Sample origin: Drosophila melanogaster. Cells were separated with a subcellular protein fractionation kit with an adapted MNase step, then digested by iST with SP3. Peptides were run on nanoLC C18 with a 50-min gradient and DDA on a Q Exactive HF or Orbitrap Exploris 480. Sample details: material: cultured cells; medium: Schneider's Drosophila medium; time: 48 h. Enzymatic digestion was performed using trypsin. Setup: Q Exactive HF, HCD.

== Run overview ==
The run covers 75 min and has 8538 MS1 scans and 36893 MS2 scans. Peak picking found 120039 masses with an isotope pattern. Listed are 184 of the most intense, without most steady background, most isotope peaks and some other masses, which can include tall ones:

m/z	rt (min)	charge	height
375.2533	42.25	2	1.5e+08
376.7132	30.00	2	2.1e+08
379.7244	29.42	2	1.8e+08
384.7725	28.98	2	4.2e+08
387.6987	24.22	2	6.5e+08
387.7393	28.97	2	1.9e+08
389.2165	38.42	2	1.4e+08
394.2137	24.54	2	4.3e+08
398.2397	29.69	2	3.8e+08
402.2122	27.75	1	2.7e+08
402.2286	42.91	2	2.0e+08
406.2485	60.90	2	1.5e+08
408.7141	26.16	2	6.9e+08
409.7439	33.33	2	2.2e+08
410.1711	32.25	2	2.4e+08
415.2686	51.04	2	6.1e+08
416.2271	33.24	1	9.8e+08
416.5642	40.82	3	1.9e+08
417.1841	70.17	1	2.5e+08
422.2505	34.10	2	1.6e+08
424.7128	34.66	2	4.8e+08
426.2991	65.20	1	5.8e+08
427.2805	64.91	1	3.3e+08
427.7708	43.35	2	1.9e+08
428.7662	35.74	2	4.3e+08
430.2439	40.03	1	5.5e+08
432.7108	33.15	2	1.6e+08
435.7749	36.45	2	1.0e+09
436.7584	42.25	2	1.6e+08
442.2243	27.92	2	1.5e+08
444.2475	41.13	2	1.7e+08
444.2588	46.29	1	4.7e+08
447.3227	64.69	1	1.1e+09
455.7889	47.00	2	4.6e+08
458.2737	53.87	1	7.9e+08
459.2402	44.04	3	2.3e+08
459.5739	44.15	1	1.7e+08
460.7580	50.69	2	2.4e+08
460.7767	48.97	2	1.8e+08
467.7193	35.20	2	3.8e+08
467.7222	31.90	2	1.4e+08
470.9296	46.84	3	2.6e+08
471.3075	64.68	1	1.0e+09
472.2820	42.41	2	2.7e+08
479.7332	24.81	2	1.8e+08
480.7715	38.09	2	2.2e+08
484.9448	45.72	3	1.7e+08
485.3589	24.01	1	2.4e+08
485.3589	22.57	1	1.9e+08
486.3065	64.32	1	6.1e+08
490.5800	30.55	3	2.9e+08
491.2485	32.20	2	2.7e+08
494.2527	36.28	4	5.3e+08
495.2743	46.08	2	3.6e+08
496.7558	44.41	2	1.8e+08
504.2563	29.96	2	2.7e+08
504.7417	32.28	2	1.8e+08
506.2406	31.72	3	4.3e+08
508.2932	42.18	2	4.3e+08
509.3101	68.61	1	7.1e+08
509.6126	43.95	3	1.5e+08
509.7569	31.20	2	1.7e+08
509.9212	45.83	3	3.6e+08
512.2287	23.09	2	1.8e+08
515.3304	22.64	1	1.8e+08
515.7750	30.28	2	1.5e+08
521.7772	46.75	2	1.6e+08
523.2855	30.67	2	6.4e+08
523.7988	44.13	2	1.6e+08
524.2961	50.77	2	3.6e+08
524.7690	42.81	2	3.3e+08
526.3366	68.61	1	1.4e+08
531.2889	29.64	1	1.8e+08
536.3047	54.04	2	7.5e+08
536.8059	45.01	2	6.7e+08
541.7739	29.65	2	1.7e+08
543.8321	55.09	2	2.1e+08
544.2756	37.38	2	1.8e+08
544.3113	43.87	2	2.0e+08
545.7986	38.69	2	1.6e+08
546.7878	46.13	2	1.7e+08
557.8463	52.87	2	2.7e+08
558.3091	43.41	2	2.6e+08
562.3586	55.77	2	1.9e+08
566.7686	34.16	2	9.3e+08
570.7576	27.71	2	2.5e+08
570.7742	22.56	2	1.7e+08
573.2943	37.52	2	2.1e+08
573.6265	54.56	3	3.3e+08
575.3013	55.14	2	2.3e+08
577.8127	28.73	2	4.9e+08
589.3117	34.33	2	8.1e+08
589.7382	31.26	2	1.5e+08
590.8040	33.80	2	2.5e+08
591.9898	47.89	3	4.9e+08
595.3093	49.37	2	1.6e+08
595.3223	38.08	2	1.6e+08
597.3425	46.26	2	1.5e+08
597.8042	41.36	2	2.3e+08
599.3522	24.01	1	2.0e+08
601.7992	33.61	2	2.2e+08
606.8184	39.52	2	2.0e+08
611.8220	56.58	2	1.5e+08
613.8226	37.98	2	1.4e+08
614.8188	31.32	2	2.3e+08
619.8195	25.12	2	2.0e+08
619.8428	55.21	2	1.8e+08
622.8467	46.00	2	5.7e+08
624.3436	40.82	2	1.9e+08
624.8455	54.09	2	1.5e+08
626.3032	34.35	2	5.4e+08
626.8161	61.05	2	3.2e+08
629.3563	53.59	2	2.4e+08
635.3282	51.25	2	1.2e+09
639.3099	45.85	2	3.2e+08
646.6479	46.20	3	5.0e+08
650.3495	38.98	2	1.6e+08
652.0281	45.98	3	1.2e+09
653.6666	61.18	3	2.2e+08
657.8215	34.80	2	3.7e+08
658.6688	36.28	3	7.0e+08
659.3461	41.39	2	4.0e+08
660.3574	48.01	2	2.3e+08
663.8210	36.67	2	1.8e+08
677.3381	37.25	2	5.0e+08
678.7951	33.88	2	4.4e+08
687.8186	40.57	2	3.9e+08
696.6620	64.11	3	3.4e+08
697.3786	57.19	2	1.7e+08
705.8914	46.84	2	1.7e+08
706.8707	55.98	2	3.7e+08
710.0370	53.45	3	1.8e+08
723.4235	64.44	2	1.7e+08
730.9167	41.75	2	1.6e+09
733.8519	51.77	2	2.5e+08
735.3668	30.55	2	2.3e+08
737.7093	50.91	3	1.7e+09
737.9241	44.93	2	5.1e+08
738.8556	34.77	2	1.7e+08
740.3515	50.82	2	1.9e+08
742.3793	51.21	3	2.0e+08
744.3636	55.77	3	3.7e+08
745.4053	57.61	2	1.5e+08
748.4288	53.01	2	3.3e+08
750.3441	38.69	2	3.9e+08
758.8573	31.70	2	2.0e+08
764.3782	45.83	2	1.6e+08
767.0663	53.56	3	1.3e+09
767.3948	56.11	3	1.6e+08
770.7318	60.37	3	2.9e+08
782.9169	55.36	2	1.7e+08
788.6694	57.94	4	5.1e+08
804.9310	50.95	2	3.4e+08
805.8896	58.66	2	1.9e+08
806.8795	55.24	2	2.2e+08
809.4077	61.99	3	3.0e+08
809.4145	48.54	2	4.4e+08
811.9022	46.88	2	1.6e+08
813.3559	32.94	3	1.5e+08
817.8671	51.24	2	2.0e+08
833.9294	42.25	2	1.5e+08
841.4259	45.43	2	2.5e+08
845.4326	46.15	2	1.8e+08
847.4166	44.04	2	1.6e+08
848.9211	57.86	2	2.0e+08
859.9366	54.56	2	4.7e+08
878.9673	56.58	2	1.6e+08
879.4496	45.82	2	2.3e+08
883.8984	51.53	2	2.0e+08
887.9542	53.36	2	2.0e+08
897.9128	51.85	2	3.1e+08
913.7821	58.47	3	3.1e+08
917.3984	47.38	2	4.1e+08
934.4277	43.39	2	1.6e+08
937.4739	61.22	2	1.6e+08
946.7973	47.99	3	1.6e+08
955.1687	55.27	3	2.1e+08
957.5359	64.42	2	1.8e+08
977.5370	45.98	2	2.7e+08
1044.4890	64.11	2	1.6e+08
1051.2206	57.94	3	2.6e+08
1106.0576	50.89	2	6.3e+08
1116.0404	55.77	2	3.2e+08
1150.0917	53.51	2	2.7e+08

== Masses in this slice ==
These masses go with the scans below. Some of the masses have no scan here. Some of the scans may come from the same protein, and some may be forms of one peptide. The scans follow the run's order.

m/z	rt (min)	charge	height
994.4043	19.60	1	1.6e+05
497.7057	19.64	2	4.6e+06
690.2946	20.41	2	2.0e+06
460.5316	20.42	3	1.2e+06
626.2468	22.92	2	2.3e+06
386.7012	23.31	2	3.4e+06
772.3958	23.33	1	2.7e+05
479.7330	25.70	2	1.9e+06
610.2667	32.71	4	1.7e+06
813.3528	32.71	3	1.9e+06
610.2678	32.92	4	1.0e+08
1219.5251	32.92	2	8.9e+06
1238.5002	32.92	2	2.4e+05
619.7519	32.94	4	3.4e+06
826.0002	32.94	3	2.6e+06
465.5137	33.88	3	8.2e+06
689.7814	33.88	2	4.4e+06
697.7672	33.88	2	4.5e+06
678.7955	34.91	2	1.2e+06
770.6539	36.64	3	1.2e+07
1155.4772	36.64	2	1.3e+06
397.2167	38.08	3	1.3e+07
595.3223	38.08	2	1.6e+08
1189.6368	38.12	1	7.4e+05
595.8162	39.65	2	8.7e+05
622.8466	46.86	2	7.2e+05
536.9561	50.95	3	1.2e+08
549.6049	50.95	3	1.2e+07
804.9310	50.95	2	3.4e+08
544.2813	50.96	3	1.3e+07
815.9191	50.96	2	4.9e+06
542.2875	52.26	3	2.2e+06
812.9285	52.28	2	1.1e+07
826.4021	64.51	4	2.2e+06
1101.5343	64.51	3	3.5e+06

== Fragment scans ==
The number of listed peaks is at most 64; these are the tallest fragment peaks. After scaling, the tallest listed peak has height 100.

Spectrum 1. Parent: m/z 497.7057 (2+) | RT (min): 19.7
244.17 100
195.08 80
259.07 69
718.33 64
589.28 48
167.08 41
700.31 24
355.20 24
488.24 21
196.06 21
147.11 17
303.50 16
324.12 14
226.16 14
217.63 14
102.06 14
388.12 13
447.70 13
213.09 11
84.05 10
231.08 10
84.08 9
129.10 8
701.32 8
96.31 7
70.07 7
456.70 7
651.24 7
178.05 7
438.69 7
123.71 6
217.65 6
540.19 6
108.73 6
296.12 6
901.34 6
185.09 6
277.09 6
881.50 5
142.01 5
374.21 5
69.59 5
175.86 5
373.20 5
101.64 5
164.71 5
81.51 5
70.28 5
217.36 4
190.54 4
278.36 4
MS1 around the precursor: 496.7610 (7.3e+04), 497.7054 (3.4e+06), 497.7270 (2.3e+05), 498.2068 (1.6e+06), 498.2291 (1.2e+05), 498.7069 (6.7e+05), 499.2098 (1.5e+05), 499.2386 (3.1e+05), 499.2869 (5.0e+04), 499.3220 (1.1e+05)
Shortlist:
* EM[Oxidation]ETDEPK (near certain)
Source protein: Heat shock protein 83 (Hsp83, P02828)
Ions assigned: {"imm(P)": 70.07, "imm(E-H2O)": 84.05, "imm(K-NH3)": 84.08, "a1": 102.06, "y1-H2O": 129.10, "y1": 147.11, "b2-CH4SO": 213.09, "y2-H2O": 226.16, "y2": 244.17, "b2-H2O": 259.07, "b2": 277.09, "y3-H2O": 355.20, "b3-H2O": 388.12, "y4": 488.24, "y5": 589.28, "y6-H2O": 700.31, "y6": 718.33}

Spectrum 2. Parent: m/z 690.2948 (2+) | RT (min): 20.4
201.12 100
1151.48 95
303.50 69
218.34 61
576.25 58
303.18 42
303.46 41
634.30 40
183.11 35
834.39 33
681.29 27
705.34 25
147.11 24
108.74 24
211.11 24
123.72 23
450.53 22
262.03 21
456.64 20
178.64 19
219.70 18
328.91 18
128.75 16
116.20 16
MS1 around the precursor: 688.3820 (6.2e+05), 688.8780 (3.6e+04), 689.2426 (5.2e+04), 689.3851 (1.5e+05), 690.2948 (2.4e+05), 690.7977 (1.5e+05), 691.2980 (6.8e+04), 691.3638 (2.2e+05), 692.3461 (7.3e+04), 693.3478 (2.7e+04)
Shortlist:
* EVSDDEADDEKK (very likely)
Source protein: Heat shock protein 83 (Hsp83, P02828)
Ions assigned: {"y1": 147.11, "a2": 201.12, "b2-H2O": 211.11, "y10++": 576.25, "y5": 634.30, "parent-H2O++": 681.29, "y6": 705.34, "y7": 834.39, "y10": 1151.48}

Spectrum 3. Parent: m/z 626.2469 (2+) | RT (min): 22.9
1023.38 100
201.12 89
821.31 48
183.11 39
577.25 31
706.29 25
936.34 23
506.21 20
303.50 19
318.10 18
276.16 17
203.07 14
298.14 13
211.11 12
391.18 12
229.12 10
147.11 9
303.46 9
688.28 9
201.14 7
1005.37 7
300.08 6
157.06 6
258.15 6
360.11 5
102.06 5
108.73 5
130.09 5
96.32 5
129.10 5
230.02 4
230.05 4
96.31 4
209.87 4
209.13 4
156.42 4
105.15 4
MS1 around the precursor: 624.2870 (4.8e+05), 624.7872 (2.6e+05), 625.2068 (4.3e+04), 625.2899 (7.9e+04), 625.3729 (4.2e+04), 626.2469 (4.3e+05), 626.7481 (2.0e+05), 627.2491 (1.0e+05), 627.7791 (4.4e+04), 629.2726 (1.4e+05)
Against scan 2, this peptide measures about 128.10 Da lighter. Recurring here: that scan's y1. Shifted by that mass: that scan's y5 to 506.21 (y4 here), y6 to 577.25 (y5 here), y7 to 706.29 (y6 here), y10 to 1023.38 (y9 here).
Shortlist:
* EVSDDEADDEK (near certain)
Source protein: Heat shock protein 83 (Hsp83, P02828)
Ions assigned: {"a1": 102.06, "y1-H2O": 129.10, "y1-NH3": 130.09, "y1": 147.11, "a2": 201.12, "int SD": 203.07, "b2-H2O": 211.11, "b2": 229.12, "y2-H2O": 258.15, "y2": 276.16, "b3-H2O": 298.14, "int SDD": 318.10, "int DDE": 360.11, "y3": 391.18, "y4": 506.21, "y5": 577.25, "y6-H2O": 688.28, "y6": 706.29, "y7": 821.31, "y8": 936.34, "y9-H2O": 1005.37, "y9": 1023.38}

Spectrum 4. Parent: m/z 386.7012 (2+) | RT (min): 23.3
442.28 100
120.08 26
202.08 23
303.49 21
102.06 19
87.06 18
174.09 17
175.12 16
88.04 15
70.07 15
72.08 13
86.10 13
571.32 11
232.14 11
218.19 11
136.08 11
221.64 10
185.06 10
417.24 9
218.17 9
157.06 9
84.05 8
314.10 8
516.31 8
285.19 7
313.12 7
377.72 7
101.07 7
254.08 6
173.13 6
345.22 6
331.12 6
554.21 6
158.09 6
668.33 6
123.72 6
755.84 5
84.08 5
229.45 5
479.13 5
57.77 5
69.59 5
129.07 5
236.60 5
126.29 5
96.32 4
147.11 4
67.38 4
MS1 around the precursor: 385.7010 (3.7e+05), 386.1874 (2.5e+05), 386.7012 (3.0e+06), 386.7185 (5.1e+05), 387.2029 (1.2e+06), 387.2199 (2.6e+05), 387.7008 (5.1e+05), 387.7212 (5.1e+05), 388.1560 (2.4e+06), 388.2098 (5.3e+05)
Shortlist:
* NSEPLGR (near certain)
Source protein: Heat shock protein 83 (Hsp83, P02828)
Ions assigned: {"imm(P)": 70.07, "imm(E-H2O)": 84.05, "imm(L/I)": 86.10, "a1": 87.06, "imm(E)": 102.06, "y1-NH3": 158.09, "a2": 174.09, "y1": 175.12, "b2-NH3": 185.06, "b2": 202.08, "y4++": 221.64, "y2": 232.14, "b3-H2O": 313.12, "b3-NH3": 314.10, "b3": 331.12, "y3": 345.22, "y4": 442.28, "y5": 571.32}

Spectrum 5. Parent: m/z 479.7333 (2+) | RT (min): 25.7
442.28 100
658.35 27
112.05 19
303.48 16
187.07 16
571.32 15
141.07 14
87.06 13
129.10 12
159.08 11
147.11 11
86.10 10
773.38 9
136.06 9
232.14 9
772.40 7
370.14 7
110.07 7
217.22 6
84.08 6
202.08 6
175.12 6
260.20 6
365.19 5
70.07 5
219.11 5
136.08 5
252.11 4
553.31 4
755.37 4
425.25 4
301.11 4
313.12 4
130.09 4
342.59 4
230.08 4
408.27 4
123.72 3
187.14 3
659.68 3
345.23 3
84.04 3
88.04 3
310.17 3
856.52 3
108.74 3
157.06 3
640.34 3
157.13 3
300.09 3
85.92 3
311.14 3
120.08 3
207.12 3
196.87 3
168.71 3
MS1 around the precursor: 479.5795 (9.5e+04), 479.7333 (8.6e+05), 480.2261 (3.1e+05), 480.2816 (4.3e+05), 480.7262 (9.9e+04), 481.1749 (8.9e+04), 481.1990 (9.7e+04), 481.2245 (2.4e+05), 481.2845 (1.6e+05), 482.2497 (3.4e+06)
Against scan 4, the neutral mass is about 186.06 Da heavier. The peaks in common include that scan's y1, y2, y3, y4 and y5.
Shortlist:
* ADNSEPLGR (near certain)
Source protein: Heat shock protein 83 (Hsp83, P02828)
Ions assigned: {"imm(P)": 70.07, "imm(E-H2O)": 84.04, "imm(L/I)": 86.10, "imm(N)": 87.06, "imm(D)": 88.04, "a2": 159.08, "y1": 175.12, "b2": 187.07, "int NS": 202.08, "int DN": 230.08, "y2": 232.14, "b3": 301.11, "y3": 345.23, "b4-H2O": 370.14, "y4-NH3": 425.25, "y4": 442.28, "y5-H2O": 553.31, "y5": 571.32, "y6-H2O": 640.34, "y6": 658.35, "y7-NH3": 755.37, "y7": 772.40}

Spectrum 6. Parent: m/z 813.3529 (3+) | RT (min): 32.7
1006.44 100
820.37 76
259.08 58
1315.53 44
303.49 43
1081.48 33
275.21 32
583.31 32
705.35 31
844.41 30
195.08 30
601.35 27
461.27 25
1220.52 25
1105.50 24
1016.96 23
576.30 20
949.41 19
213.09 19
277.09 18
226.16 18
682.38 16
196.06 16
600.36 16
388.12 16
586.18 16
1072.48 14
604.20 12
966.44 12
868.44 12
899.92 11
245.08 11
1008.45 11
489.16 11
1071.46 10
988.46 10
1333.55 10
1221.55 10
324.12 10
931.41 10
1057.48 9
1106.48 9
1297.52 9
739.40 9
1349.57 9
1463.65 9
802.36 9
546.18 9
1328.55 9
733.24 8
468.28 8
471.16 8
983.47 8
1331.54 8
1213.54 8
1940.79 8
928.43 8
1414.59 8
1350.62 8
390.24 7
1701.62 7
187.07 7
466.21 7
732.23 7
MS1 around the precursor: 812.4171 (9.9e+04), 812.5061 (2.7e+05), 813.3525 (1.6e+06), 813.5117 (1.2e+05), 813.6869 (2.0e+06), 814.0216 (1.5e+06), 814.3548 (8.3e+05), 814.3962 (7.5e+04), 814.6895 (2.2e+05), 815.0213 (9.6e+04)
Shortlist:
* EM[Oxidation]ETDEPKIEDVGEDEDADKK (near certain)
Source protein: Heat shock protein 83 (Hsp83, P02828)
Ions assigned: {"int GE": 187.07, "b2-CH4SO": 213.09, "int PK": 226.16, "int DE": 245.08, "b2-H2O": 259.08, "y2": 275.21, "b2": 277.09, "b3-H2O": 388.12, "y3": 390.24, "y4": 461.27, "y8-H2O++": 466.21, "int EPKI": 468.28, "b4-H2O": 489.16, "y5": 576.30, "int PKIED": 583.31, "b5-H2O": 604.20, "int PKIEDV": 682.38, "y6": 705.35, "b6-H2O": 733.24, "y7-H2O": 802.36, "y7": 820.37, "y15++": 844.41, "y16-H2O++": 899.92, "y8-H2O": 931.41, "y8": 949.41, "y17++": 966.44, "y9": 1006.44, "y18-NH3++": 1008.45, "y18++": 1016.96, "b9-H2O": 1071.46, "y19-H2O++": 1072.48, "y19++": 1081.48, "y10": 1105.50, "y11": 1220.52, "b11-H2O": 1315.53, "y12-H2O": 1331.54, "b11": 1333.55, "y12": 1349.57, "b12-H2O": 1414.59}

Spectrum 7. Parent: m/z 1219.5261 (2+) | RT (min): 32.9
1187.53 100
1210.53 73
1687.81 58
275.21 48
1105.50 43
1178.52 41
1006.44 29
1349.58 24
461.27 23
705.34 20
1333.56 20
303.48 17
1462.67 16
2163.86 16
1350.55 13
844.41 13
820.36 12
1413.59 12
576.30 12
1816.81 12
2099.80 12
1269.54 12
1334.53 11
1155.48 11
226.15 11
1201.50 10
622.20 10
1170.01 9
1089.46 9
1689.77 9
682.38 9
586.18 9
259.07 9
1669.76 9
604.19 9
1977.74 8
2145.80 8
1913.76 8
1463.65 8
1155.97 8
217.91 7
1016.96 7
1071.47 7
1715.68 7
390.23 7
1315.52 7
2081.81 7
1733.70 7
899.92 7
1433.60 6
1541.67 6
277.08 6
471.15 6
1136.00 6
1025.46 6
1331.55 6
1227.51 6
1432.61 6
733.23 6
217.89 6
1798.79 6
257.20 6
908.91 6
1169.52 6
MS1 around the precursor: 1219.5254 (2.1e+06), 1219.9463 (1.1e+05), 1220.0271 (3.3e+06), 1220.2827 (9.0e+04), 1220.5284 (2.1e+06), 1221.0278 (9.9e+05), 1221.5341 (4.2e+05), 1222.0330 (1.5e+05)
The same neutral mass as scan 6, in a different charge state and at about the same time. Shared peaks include scan 6's y5, y6, y7, y9, y10, y12, y15++ and y18++.
Shortlist:
* EM[Oxidation]ETDEPKIEDVGEDEDADKK (near certain)
Source protein: Heat shock protein 83 (Hsp83, P02828)
Ions assigned: {"int PK": 226.15, "y2-H2O": 257.20, "b2-H2O": 259.07, "y2": 275.21, "b2": 277.08, "y3": 390.23, "y4": 461.27, "y5": 576.30, "b5-H2O": 604.19, "b5": 622.20, "int PKIEDV": 682.38, "y6": 705.34, "b6-H2O": 733.23, "y7": 820.36, "y15++": 844.41, "y16-H2O++": 899.92, "y16++": 908.91, "y9": 1006.44, "y18++": 1016.96, "b9-H2O": 1071.47, "b9": 1089.46, "y10": 1105.50, "b10-NH3": 1201.50, "parent-H2O++": 1210.53, "b11-CH4SO": 1269.54, "b11-H2O": 1315.52, "y12-H2O": 1331.55, "b11": 1333.56, "y12": 1349.58, "b12": 1432.61, "b12 13C": 1433.60, "y13": 1462.67, "y15-H2O": 1669.76, "y15": 1687.81, "b15-H2O": 1715.68, "b15": 1733.70, "y16": 1816.81, "b17": 1977.74, "b19-H2O": 2145.80, "b19": 2163.86}

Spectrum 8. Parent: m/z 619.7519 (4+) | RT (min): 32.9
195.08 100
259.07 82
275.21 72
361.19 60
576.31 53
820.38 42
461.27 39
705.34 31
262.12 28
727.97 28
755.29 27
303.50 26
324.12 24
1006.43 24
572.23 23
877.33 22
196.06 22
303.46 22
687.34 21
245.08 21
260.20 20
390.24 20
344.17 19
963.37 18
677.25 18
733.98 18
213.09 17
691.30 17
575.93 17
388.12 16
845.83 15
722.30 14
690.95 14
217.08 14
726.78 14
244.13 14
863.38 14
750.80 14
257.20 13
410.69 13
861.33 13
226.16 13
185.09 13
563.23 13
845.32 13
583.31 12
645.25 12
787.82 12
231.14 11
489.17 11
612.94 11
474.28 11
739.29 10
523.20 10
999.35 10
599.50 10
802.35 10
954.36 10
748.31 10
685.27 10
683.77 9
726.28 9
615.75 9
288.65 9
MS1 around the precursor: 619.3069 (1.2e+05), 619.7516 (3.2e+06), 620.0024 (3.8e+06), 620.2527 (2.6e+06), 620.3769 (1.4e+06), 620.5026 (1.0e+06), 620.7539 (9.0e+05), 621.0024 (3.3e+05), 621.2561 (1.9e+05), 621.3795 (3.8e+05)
Against scan 7, this peptide measures about 37.94 Da heavier. Recurring here: that scan's y2, y3, y4, y5, y6, y7 and y9. Shifted by that mass, divided by the ion's charge: that scan's y15++ to 863.38.
Shortlist:
* EM[Oxidation]ETDEPKIEDVGEDEDADKK, carrying a calcium ion in place of two protons (+37.947 Da) at an undetermined site (very likely)
Source protein: Heat shock protein 83 (Hsp83, P02828)
Ions assigned: {"b2-CH4SO": 213.09, "int TD": 217.08, "int PK": 226.16, "y4++": 231.14, "int DK": 244.13, "int DE": 245.08, "y2-H2O": 257.20, "b2-H2O": 259.07, "y2": 275.21, "y5++": 288.65, "y6-H2O++": 344.17, "b3-H2O": 388.12, "y3": 390.24, "y7++": 410.69, "y4": 461.27, "b4-H2O": 489.17, "y15+++": 575.93, "y5": 576.31, "b11-H2O++": 677.25, "y6-H2O": 687.34, "y18+++": 690.95, "y6": 705.34, "b12-H2O++": 726.78, "y19+++": 733.98, "y13++": 750.80, "b13-H2O++": 755.29, "y7-H2O": 802.35, "y7": 820.38, "y15++": 863.38, "b15-H2O++": 877.33, "b17-H2O++": 999.35, "y9": 1006.43}

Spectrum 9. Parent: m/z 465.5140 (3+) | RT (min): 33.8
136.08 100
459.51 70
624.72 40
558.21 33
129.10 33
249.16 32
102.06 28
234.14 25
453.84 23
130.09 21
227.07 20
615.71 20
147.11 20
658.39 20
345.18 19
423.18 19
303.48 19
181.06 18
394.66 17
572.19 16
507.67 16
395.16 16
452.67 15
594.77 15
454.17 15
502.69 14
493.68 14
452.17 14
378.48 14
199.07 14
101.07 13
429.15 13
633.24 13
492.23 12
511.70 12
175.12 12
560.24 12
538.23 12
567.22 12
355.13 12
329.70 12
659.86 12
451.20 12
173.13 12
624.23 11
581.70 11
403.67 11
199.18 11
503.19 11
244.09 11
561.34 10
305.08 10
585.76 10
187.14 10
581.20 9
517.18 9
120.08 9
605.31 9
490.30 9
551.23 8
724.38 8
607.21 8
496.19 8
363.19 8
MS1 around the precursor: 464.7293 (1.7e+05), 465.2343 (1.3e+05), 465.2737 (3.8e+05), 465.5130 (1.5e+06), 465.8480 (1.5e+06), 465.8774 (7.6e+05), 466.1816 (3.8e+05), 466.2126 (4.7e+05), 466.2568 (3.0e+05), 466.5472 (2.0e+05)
Shortlist:
* EDQTDYLEESK with a calcium ion in place of two protons (+37.947 Da) (unlocalised) (very likely)
Source protein: Heat shock protein 83 (Hsp83, P02828)
Ions assigned: {"imm(Q)": 101.07, "a1": 102.06, "y1-H2O": 129.10, "y1-NH3": 130.09, "imm(Y)": 136.08, "y1": 147.11, "b2-H2O": 227.07, "y2": 234.14, "int DQ": 244.09, "y3-H2O": 345.18, "b3-H2O": 355.13, "y3": 363.19, "y7-NH3++": 452.67, "parent-H2O+++": 459.51, "y4": 492.23, "y8-H2O++": 502.69, "y8-NH3++": 503.19, "y8++": 511.70, "y9-NH3++": 567.22, "y5": 605.31, "y10-H2O++": 624.23, "y10++": 633.24}

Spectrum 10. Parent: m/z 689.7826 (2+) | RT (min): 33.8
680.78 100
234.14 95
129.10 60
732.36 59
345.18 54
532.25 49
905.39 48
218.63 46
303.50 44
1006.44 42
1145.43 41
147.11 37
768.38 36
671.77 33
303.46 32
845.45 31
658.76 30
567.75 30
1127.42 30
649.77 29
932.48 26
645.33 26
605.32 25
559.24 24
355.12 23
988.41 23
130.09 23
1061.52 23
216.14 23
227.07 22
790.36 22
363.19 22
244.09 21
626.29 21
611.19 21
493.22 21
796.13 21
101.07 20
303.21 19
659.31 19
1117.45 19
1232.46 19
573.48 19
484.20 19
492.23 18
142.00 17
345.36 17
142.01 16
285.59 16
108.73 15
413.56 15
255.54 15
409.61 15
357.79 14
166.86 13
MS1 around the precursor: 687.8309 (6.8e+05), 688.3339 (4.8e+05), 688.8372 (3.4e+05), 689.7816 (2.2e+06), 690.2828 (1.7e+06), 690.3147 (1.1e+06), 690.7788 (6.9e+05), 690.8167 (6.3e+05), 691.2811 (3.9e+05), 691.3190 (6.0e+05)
Relative to scan 9, the neutral mass is about 15.97 Da lighter. Recurring here: scan 9's y1, y2, y3, y4 and y5.
Shortlist:
* EDQTDYLEESK, carrying a sodium ion in place of a proton (+21.982 Da) at an undetermined site (very likely)
Source protein: Heat shock protein 83 (Hsp83, P02828)
Ions assigned: {"imm(Q)": 101.07, "y1-H2O": 129.10, "y1-NH3": 130.09, "y1": 147.11, "y2-H2O": 216.14, "b2-H2O": 227.07, "y2": 234.14, "int DQ": 244.09, "y3-H2O": 345.18, "b3-H2O": 355.12, "y3": 363.19, "y4": 492.23, "y9-NH3++": 559.24, "y9++": 567.75, "y5": 605.32, "b5": 611.19, "parent-H2O++": 680.78, "y6": 768.38, "y7": 905.39, "y8": 1006.44, "b9-H2O": 1127.42, "b9": 1145.43, "b10": 1232.46}

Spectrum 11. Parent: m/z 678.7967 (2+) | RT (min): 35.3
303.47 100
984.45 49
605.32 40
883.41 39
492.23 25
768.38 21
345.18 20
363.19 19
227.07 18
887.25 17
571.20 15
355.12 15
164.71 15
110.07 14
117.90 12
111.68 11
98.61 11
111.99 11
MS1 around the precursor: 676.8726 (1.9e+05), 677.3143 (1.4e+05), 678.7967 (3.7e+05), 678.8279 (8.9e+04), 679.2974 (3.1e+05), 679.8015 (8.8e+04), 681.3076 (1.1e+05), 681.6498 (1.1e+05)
Compared with scan 10, this peptide measures about 21.97 Da lighter. The peaks in common include scan 10's y3, y4, y5 and y6. Moved by the same mass: that scan's y7 to 883.41, y8 to 984.45.
Shortlist:
* EDQTDYLEESK (near certain)
Source protein: Heat shock protein 83 (Hsp83, P02828)
Ions assigned: {"b2-H2O": 227.07, "y3-H2O": 345.18, "b3-H2O": 355.12, "y3": 363.19, "y4": 492.23, "b5-H2O": 571.20, "y5": 605.32, "y6": 768.38, "y7": 883.41, "y8": 984.45}

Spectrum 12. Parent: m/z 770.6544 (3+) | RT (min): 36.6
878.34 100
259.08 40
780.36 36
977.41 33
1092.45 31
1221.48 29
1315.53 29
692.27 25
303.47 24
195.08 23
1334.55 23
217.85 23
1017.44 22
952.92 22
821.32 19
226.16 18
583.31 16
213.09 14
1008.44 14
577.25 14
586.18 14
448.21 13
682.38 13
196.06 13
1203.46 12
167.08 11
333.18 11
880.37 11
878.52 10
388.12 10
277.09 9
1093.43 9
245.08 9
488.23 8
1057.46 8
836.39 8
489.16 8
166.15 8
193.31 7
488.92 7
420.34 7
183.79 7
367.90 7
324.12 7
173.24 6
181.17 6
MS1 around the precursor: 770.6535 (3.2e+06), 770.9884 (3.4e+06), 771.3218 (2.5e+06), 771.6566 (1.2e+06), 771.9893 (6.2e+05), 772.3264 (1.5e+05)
Against scan 6, the neutral mass is about 128.10 Da lighter. Recurring here: that scan's b2. Shifted by that mass: scan 6's y4 to 333.18 (y3 here), y5 to 448.21 (y4 here), y6 to 577.25 (y5 here), y7 to 692.27 (y6 here), y8 to 821.32 (y7 here).
Shortlist:
* EM[Oxidation]ETDEPKIEDVGEDEDADK (near certain)
Source protein: Heat shock protein 83 (Hsp83, P02828)
Ions assigned: {"b2-CH4SO": 213.09, "int PK": 226.16, "int DE": 245.08, "b2-H2O": 259.08, "b2": 277.09, "y3": 333.18, "b3-H2O": 388.12, "y4": 448.21, "y5": 577.25, "int PKIED": 583.31, "int PKIEDV": 682.38, "y6": 692.27, "y14++": 780.36, "y7": 821.32, "y8": 878.34, "y17++": 952.92, "y9": 977.41, "y18-H2O++": 1008.44, "y18++": 1017.44, "y10": 1092.45, "y11-H2O": 1203.46, "y11": 1221.48, "b11-H2O": 1315.53, "y12": 1334.55}

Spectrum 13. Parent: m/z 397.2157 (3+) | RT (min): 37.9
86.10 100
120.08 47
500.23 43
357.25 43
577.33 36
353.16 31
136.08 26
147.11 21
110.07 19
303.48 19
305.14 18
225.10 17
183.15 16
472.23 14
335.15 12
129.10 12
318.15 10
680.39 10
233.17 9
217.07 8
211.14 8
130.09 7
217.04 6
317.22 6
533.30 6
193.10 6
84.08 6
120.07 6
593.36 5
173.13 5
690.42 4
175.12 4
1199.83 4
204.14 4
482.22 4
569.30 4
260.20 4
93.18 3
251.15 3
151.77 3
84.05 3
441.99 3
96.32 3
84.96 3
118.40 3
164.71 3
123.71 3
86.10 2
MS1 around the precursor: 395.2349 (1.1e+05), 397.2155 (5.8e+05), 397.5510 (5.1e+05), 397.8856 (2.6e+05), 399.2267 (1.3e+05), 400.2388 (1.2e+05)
Shortlist:
* HSQFIGYPIK (near certain)
Source protein: Heat shock protein 83 (Hsp83, P02828)
Ions assigned: {"imm(Q-NH3)": 84.05, "imm(K-NH3)": 84.08, "imm(L/I)": 86.10, "imm(H)": 110.07, "imm(F)": 120.08, "y1-H2O": 129.10, "y1-NH3": 130.09, "imm(Y)": 136.08, "y1": 147.11, "int PI-CO": 183.15, "int PI": 211.14, "b2": 225.10, "y2": 260.20, "int GYP": 318.15, "b3-H2O": 335.15, "b3": 353.16, "y3": 357.25, "a4": 472.23, "b4-H2O": 482.22, "b4": 500.23, "y5": 577.33, "y6": 690.42}

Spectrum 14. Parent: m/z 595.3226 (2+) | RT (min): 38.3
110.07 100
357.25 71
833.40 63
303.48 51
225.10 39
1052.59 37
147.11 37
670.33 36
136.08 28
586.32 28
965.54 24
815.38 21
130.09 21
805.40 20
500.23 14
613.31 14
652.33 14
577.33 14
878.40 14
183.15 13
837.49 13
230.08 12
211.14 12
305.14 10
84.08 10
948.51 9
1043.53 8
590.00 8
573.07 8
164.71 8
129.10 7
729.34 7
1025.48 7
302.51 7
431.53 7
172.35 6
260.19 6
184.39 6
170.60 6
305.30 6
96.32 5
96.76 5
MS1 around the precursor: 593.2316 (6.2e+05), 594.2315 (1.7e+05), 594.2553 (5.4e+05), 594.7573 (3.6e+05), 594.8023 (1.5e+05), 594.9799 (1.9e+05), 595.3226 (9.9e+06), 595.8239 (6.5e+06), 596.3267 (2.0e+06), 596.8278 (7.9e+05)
The same neutral mass as scan 13, in a different charge state and at about the same time. The peaks in common include scan 13's b2, b4, y1, y2, y3 and y5.
Shortlist:
* HSQFIGYPIK (near certain)
Source protein: Heat shock protein 83 (Hsp83, P02828)
Ions assigned: {"imm(K-NH3)": 84.08, "imm(H)": 110.07, "y1-H2O": 129.10, "y1-NH3": 130.09, "imm(Y)": 136.08, "y1": 147.11, "int PI-CO": 183.15, "int PI": 211.14, "b2": 225.10, "y2": 260.19, "y3": 357.25, "b4": 500.23, "y5": 577.33, "parent-H2O++": 586.32, "b5": 613.31, "b6-H2O": 652.33, "b6": 670.33, "a7": 805.40, "b7-H2O": 815.38, "b7": 833.40, "y7": 837.49, "y8-NH3": 948.51, "y8": 965.54, "b9": 1043.53, "y9": 1052.59}

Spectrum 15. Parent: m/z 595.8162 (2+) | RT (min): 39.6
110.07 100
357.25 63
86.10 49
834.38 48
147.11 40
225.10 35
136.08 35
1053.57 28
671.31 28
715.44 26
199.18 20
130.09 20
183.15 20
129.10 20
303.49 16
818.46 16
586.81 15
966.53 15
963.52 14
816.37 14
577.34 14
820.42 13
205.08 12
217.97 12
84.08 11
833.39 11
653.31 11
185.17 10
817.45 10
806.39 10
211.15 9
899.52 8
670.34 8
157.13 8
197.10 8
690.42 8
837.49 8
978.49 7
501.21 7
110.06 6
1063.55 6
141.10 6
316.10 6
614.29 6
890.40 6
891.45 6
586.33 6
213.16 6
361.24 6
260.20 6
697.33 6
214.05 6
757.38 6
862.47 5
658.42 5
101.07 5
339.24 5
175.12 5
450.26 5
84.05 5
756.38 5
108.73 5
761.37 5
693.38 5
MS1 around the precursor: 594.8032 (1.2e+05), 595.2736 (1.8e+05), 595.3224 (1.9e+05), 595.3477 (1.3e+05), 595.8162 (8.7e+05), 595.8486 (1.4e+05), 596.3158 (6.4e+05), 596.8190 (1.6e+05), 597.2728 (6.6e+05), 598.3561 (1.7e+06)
Compared with scan 14, the neutral mass is about 0.99 Da heavier. Recurring here: that scan's b2, y1, y2, y3, y5 and y7. Shifted by that mass: that scan's b4 to 501.21, b5 to 614.29, b6 to 671.31, b7 to 834.38, y8 to 966.53.
Shortlist:
* HSQ[Deamidated]FIGYPIK (near certain)
Source protein: Heat shock protein 83 (Hsp83, P02828)
Ions assigned: {"imm(K-NH3)": 84.08, "imm(L/I)": 86.10, "imm(H)": 110.07, "y1-H2O": 129.10, "y1-NH3": 130.09, "imm(Y)": 136.08, "y1": 147.11, "int PI-CO": 183.15, "a2": 197.10, "int PI": 211.15, "b2": 225.10, "y2": 260.20, "y3-H2O": 339.24, "y3": 357.25, "b4": 501.21, "y5": 577.34, "parent-H2O++": 586.81, "b5": 614.29, "b6-H2O": 653.31, "b6": 671.31, "y6": 690.42, "b7-H2O": 816.37, "b7": 834.38, "y7": 837.49, "y8": 966.53, "y9": 1053.57}

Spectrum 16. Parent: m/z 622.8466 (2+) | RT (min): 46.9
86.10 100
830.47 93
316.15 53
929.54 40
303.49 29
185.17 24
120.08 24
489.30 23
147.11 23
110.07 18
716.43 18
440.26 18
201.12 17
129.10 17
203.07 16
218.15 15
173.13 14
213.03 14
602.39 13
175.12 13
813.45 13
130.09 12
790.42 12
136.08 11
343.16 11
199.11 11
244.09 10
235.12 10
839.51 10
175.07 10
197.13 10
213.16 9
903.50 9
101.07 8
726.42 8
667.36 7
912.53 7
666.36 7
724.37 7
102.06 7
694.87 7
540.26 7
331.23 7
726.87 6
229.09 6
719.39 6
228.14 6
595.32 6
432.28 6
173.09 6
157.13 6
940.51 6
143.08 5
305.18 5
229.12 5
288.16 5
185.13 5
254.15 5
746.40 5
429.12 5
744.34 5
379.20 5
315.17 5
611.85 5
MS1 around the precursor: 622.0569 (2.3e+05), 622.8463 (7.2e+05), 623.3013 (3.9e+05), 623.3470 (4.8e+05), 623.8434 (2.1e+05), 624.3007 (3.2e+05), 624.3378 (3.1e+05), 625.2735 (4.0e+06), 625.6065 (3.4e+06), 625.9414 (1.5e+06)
Shortlist:
* SDLVNNLGTIAK (near certain)
Source protein: Heat shock protein 83 (Hsp83, P02828)
Ions assigned: {"imm(L/I)": 86.10, "y1-H2O": 129.10, "y1-NH3": 130.09, "y1": 147.11, "int IA-CO": 157.13, "a2": 175.07, "int IA": 185.13, "int LV-CO": 185.17, "y2-NH3": 201.12, "b2": 203.07, "int LV": 213.16, "y2": 218.15, "int NL": 228.14, "int NN": 229.09, "int DL": 229.12, "a3": 288.16, "b3": 316.15, "y3": 331.23, "y4": 432.28, "y5": 489.30, "y6": 602.39, "y7": 716.43, "y8-NH3": 813.45, "y8": 830.47, "y9": 929.54}
Probably co-isolated: DAGVIAGLQVM[Oxidation]R, 2+, precursor 623.33. Ions: y1 175.12, b3 244.09, b4 343.16, y6 719.39, y8 903.50

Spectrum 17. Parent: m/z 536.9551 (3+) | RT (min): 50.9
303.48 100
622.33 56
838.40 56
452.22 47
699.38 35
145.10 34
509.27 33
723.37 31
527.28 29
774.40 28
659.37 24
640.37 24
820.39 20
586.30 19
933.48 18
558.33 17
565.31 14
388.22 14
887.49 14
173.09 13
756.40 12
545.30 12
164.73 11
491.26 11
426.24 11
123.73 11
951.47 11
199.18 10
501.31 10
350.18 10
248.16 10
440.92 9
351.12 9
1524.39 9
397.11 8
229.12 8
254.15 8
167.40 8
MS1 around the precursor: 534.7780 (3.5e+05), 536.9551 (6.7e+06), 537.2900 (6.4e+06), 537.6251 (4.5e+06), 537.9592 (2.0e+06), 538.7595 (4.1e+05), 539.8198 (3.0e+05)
Shortlist:
* TAGTLTIIDTGIGM[Oxidation]TK (near certain)
Source protein: Heat shock protein 83 (Hsp83, P02828)
Ions assigned: {"a2": 145.10, "b2": 173.09, "int ID": 229.12, "y2": 248.16, "y4-CH4SO": 388.22, "b5-H2O": 426.24, "y4": 452.22, "y5-CH4SO": 501.31, "b6-H2O": 527.28, "b6": 545.30, "y6-CH4SO": 558.33, "y5": 565.31, "y6": 622.33, "b7-H2O": 640.37, "y7-CH4SO": 659.37, "y7": 723.37, "y8-CH4SO": 774.40, "y8-H2O": 820.39, "y8": 838.40, "y9-H2O": 933.48, "y9": 951.47}

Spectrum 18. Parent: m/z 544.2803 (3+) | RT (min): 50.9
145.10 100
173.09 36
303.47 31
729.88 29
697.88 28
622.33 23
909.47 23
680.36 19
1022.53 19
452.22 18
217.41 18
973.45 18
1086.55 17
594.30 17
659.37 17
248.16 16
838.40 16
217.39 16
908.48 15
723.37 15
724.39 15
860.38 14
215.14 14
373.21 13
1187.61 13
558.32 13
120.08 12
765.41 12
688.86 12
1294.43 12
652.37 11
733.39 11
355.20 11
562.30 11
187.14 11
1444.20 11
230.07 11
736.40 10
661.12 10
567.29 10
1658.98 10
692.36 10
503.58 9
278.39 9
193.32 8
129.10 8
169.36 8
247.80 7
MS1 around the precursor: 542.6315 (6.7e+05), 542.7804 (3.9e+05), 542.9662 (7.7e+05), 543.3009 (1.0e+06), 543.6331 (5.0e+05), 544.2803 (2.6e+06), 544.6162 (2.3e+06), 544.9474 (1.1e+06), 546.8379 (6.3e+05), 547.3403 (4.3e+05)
Compared with scan 17, the neutral mass is about 21.98 Da heavier. The peaks in common include scan 17's b2, y2, y4, y6 and y7. Shifted by that mass: that scan's y8 to 860.38, y9 to 973.45.
Shortlist:
* TAGTLTIIDTGIGM[Oxidation]TK plus a sodium ion in place of a proton (+21.982 Da), site not determined (very likely)
Source protein: Heat shock protein 83 (Hsp83, P02828)
Ions assigned: {"y1-H2O": 129.10, "a2": 145.10, "b2": 173.09, "int TL-CO": 187.14, "int TL": 215.14, "y2": 248.16, "int GTLT": 373.21, "y4": 452.22, "y11-CH4SO++": 562.30, "y11++": 594.30, "y6": 622.33, "y7-CH4SO": 659.37, "y13-H2O++": 692.36, "y14-CH4SO++": 697.88, "y7": 723.37, "y14++": 729.88, "y15++": 765.41, "y8": 860.38, "b9": 908.48, "y9-CH4SO": 909.47, "y9": 973.45, "y10": 1086.55, "y11": 1187.61}

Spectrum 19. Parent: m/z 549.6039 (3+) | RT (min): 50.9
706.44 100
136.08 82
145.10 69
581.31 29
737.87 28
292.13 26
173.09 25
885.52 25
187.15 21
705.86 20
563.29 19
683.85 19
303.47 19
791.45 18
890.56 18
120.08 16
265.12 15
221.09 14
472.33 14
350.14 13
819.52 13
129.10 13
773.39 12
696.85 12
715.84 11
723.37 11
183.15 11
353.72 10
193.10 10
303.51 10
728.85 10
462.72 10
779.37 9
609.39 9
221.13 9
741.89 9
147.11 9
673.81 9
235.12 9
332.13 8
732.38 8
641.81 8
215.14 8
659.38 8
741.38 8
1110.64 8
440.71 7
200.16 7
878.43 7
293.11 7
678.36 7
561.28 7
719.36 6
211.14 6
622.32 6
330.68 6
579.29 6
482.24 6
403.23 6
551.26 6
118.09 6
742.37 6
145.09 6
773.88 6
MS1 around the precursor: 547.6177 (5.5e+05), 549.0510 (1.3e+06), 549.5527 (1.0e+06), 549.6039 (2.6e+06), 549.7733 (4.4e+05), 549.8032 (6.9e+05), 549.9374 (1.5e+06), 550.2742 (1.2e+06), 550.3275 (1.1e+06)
Shortlist:
* TAGTLTIIDTGIGM[Oxidation]TK and a calcium ion in place of two protons (+37.947 Da), position not fixed by the fragments (toss-up)
Source protein: Heat shock protein 83 (Hsp83, P02828), if the peptide is right
Ions assigned: {"y1-H2O": 129.10, "a2": 145.10, "y1": 147.11, "b2": 173.09, "y6": 622.32, "y7-CH4SO": 659.38, "y14-CH4SO++": 705.86, "y7": 723.37, "y14-H2O++": 728.85, "y14++": 737.87, "y15-CH4SO++": 741.38, "y15-CH4SO++ 13C": 741.89, "y15++": 773.39}

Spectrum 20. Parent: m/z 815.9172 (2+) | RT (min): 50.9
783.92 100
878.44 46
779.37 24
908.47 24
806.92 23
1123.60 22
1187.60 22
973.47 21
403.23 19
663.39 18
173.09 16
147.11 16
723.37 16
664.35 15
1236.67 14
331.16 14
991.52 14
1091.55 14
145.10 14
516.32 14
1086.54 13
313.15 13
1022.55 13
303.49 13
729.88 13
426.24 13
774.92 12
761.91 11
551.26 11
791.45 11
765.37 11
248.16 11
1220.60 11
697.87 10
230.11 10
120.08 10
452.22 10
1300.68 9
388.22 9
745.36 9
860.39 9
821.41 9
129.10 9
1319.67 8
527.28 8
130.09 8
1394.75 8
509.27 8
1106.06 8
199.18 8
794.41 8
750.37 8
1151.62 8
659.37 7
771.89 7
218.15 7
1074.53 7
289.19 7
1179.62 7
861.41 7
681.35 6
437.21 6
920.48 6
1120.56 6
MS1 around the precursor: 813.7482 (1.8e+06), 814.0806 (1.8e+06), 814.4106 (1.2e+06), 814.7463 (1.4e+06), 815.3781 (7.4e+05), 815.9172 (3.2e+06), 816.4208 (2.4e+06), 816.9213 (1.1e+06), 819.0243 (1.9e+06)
Same neutral mass as scan 18, at another charge and at about the same time. Shared peaks include that scan's y2, y4, y7, y8, y9, y10, y11 and y14++.
Shortlist:
* TAGTLTIIDTGIGM[Oxidation]TK, carrying a sodium ion in place of a proton (+21.982 Da) at an undetermined site (very likely)
Source protein: Heat shock protein 83 (Hsp83, P02828)
Ions assigned: {"y1-H2O": 129.10, "y1-NH3": 130.09, "a2": 145.10, "y1": 147.11, "b2": 173.09, "b3": 230.11, "y2": 248.16, "b4-H2O": 313.15, "b4": 331.16, "y4-CH4SO": 388.22, "b5-H2O": 426.24, "y4": 452.22, "b6-H2O": 527.28, "y7-CH4SO": 659.37, "y7": 723.37, "y14++": 729.88, "parent-CH4SO++": 783.92, "parent-H2O++": 806.92, "y8": 860.39, "b9": 908.47, "y9": 973.47, "b10-H2O": 991.52, "y10-CH4SO": 1022.55, "y10": 1086.54, "y11-CH4SO": 1123.60, "b12": 1179.62, "y11": 1187.60, "y12": 1300.68, "y14-CH4SO": 1394.75}

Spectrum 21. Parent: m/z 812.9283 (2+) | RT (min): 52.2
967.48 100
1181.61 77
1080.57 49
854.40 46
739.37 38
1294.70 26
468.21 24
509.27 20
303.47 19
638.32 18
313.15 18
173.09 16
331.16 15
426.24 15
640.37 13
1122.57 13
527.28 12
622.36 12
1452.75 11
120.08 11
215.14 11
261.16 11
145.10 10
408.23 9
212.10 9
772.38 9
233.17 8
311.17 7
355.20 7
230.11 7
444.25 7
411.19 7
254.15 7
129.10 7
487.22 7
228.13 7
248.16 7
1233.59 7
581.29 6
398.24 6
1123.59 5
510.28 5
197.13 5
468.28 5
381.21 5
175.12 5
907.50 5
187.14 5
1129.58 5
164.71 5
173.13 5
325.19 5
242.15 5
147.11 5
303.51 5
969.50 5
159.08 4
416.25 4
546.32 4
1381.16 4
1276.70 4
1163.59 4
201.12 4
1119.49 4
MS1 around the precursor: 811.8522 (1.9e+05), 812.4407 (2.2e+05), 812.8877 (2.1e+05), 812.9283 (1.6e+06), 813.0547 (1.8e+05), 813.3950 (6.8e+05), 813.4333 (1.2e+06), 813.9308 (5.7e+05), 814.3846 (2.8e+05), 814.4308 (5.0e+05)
Against scan 17, the neutral mass is about 16.00 Da heavier. Shared peaks include scan 17's b2 and y2. Moved by the same mass: scan 17's y4 to 468.21, y5 to 581.29, y6 to 638.32, y7 to 739.37, y8 to 854.40.
Shortlist:
* TAGTLTIIDTGIGM[Dioxidation]TK (very likely)
Source protein: Heat shock protein 83 (Hsp83, P02828)
Ions assigned: {"y1-H2O": 129.10, "a2": 145.10, "y1": 147.11, "int GT": 159.08, "b2": 173.09, "int TL-CO": 187.14, "int TL-H2O": 197.13, "b3-H2O": 212.10, "int TL": 215.14, "int GIG": 228.13, "b3": 230.11, "y2": 248.16, "b4-H2O": 313.15, "b4": 331.16, "y3": 411.19, "a5": 416.25, "b5-H2O": 426.24, "b5": 444.25, "y4": 468.21, "b6-H2O": 527.28, "y5": 581.29, "y6": 638.32, "b7-H2O": 640.37, "y7": 739.37, "y8": 854.40, "y9": 967.48, "y10": 1080.57, "y11-H2O": 1163.59, "y11": 1181.61, "y12": 1294.70, "y14": 1452.75}

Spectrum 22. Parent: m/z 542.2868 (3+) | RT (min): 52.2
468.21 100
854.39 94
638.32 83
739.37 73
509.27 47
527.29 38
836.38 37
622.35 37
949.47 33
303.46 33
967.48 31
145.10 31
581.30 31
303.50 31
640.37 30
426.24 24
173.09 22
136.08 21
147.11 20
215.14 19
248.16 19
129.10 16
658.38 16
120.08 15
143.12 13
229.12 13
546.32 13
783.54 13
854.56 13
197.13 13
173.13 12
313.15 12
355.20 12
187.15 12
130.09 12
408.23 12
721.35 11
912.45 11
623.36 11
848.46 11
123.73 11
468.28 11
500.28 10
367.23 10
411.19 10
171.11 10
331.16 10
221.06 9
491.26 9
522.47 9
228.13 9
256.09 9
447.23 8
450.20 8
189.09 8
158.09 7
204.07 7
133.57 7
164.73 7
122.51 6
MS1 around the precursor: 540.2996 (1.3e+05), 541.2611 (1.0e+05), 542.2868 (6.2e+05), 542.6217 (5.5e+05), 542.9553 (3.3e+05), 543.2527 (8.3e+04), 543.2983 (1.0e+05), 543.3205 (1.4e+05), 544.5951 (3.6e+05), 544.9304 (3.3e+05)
Same neutral mass as scan 21, in a different charge state and at about the same time. Recurring here: that scan's y2, y3, y4, y5, y6, y7, y8 and y9.
Shortlist:
* TAGTLTIIDTGIGM[Dioxidation]TK (very likely)
Source protein: Heat shock protein 83 (Hsp83, P02828)
Ions assigned: {"y1-H2O": 129.10, "y1-NH3": 130.09, "int GI-CO": 143.12, "a2": 145.10, "y1": 147.11, "int GI": 171.11, "b2": 173.09, "int TL-CO": 187.15, "int TL-H2O": 197.13, "int TL": 215.14, "int GM[Dioxidation]": 221.06, "int GIG": 228.13, "int ID": 229.12, "y2": 248.16, "b4-H2O": 313.15, "b4": 331.16, "y3": 411.19, "b5-H2O": 426.24, "y4-H2O": 450.20, "y4": 468.21, "b6-H2O": 527.29, "y5": 581.30, "y6": 638.32, "b7-H2O": 640.37, "b7": 658.38, "y7-H2O": 721.35, "y7": 739.37, "y8-H2O": 836.38, "y8": 854.39, "y9-H2O": 949.47, "y9": 967.48}

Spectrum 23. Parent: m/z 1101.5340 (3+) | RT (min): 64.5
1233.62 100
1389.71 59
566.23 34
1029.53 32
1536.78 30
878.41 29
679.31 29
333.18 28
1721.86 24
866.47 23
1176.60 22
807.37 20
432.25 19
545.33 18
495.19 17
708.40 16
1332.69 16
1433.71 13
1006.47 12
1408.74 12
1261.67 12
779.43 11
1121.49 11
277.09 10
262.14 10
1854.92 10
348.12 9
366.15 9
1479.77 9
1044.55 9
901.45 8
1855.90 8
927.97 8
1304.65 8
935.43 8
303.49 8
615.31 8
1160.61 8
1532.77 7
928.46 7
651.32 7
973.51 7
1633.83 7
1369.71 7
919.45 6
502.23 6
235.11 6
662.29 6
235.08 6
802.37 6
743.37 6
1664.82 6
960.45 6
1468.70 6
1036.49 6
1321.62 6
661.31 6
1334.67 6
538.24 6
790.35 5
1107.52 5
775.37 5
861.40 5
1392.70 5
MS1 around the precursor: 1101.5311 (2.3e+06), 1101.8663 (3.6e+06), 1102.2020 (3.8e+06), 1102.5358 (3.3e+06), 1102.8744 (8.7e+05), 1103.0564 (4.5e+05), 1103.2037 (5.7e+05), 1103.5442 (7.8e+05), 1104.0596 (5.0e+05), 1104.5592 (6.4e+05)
Shortlist:
* AFM[Oxidation]EALQAGADISM[Oxidation]IGQFGVGFYSAYLVADK (near certain)
Source protein: Heat shock protein 83 (Hsp83, P02828)
Ions assigned: {"int AY": 235.11, "y2": 262.14, "int M[Oxidation]E": 277.09, "y3": 333.18, "b3": 366.15, "y4": 432.25, "b4": 495.19, "y5": 545.33, "b5": 566.23, "b6-CH4SO": 615.31, "a6": 651.32, "b6-H2O": 661.31, "b6": 679.31, "y6": 708.40, "y7": 779.43, "b7-NH3": 790.35, "b7": 807.37, "y8": 866.47, "b8": 878.41, "b9": 935.43, "b10": 1006.47, "y9": 1029.53, "b11": 1121.49, "y10": 1176.60, "y11": 1233.62, "b13": 1321.62, "y12": 1332.69, "y13": 1389.71, "y14": 1536.78, "y15": 1664.82, "y16": 1721.86}

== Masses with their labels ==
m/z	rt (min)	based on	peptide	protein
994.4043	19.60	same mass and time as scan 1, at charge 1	EM[Oxidation]ETDEPK	Hsp83
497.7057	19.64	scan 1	EM[Oxidation]ETDEPK	Hsp83
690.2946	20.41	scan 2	EVSDDEADDEKK	Hsp83
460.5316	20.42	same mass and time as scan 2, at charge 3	EVSDDEADDEKK	Hsp83
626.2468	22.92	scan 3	EVSDDEADDEK	Hsp83
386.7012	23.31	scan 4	NSEPLGR	Hsp83
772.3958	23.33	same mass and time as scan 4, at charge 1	NSEPLGR	Hsp83
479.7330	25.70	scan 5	ADNSEPLGR	Hsp83
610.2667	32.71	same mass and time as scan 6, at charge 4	EM[Oxidation]ETDEPKIEDVGEDEDADKK	Hsp83
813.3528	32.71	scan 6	EM[Oxidation]ETDEPKIEDVGEDEDADKK	Hsp83
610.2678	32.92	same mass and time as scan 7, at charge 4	EM[Oxidation]ETDEPKIEDVGEDEDADKK	Hsp83
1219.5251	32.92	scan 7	EM[Oxidation]ETDEPKIEDVGEDEDADKK	Hsp83
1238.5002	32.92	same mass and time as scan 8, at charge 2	EM[Oxidation]ETDEPKIEDVGEDEDADKK + a calcium ion in place of two protons (+37.947 Da) (site open)	Hsp83
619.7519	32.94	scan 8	EM[Oxidation]ETDEPKIEDVGEDEDADKK + a calcium ion in place of two protons (+37.947 Da) (site open)	Hsp83
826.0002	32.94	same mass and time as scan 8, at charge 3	EM[Oxidation]ETDEPKIEDVGEDEDADKK and a calcium ion in place of two protons (+37.947 Da), position not fixed by the fragments	Hsp83
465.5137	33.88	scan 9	EDQTDYLEESK, carrying a calcium ion in place of two protons (+37.947 Da) at an undetermined site	Hsp83
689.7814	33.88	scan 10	EDQTDYLEESK plus a sodium ion in place of a proton (+21.982 Da), site not determined	Hsp83
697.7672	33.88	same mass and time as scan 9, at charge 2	EDQTDYLEESK plus a calcium ion in place of two protons (+37.947 Da), site not determined	Hsp83
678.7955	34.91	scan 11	EDQTDYLEESK	Hsp83
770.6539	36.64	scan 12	EM[Oxidation]ETDEPKIEDVGEDEDADK	Hsp83
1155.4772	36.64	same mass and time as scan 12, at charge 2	EM[Oxidation]ETDEPKIEDVGEDEDADK	Hsp83
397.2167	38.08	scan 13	HSQFIGYPIK	Hsp83
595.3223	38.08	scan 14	HSQFIGYPIK	Hsp83
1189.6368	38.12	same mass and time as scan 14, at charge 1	HSQFIGYPIK	Hsp83
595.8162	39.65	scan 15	HSQ[Deamidated]FIGYPIK	Hsp83
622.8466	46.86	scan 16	SDLVNNLGTIAK	Hsp83
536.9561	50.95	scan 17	TAGTLTIIDTGIGM[Oxidation]TK	Hsp83
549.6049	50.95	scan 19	TAGTLTIIDTGIGM[Oxidation]TK and a calcium ion in place of two protons (+37.947 Da), position not fixed by the fragments (only a guess)	Hsp83, if the peptide is right
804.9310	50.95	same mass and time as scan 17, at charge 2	TAGTLTIIDTGIGM[Oxidation]TK	Hsp83
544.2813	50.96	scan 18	TAGTLTIIDTGIGM[Oxidation]TK with a sodium ion in place of a proton (+21.982 Da) (unlocalised)	Hsp83
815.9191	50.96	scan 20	TAGTLTIIDTGIGM[Oxidation]TK, carrying a sodium ion in place of a proton (+21.982 Da) at an undetermined site	Hsp83
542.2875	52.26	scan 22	TAGTLTIIDTGIGM[Dioxidation]TK	Hsp83
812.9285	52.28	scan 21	TAGTLTIIDTGIGM[Dioxidation]TK	Hsp83
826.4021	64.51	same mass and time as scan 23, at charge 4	AFM[Oxidation]EALQAGADISM[Oxidation]IGQFGVGFYSAYLVADK	Hsp83
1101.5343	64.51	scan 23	AFM[Oxidation]EALQAGADISM[Oxidation]IGQFGVGFYSAYLVADK	Hsp83

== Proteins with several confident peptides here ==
- Scans 1, 2, 3, 4, 5, 6, 7, 8, 9, 10, 11, 12, 13, 14, 15, 16, 17, 18, 20, 21, 22 and 23: 12 peptides of Heat shock protein 83 (Hsp83, P02828). These scans cover residues 73-100, 105-135, 162-170, 180-190, 198-207, 217-228 and 235-255 of its 717 residues. Scan 19 may belong here too.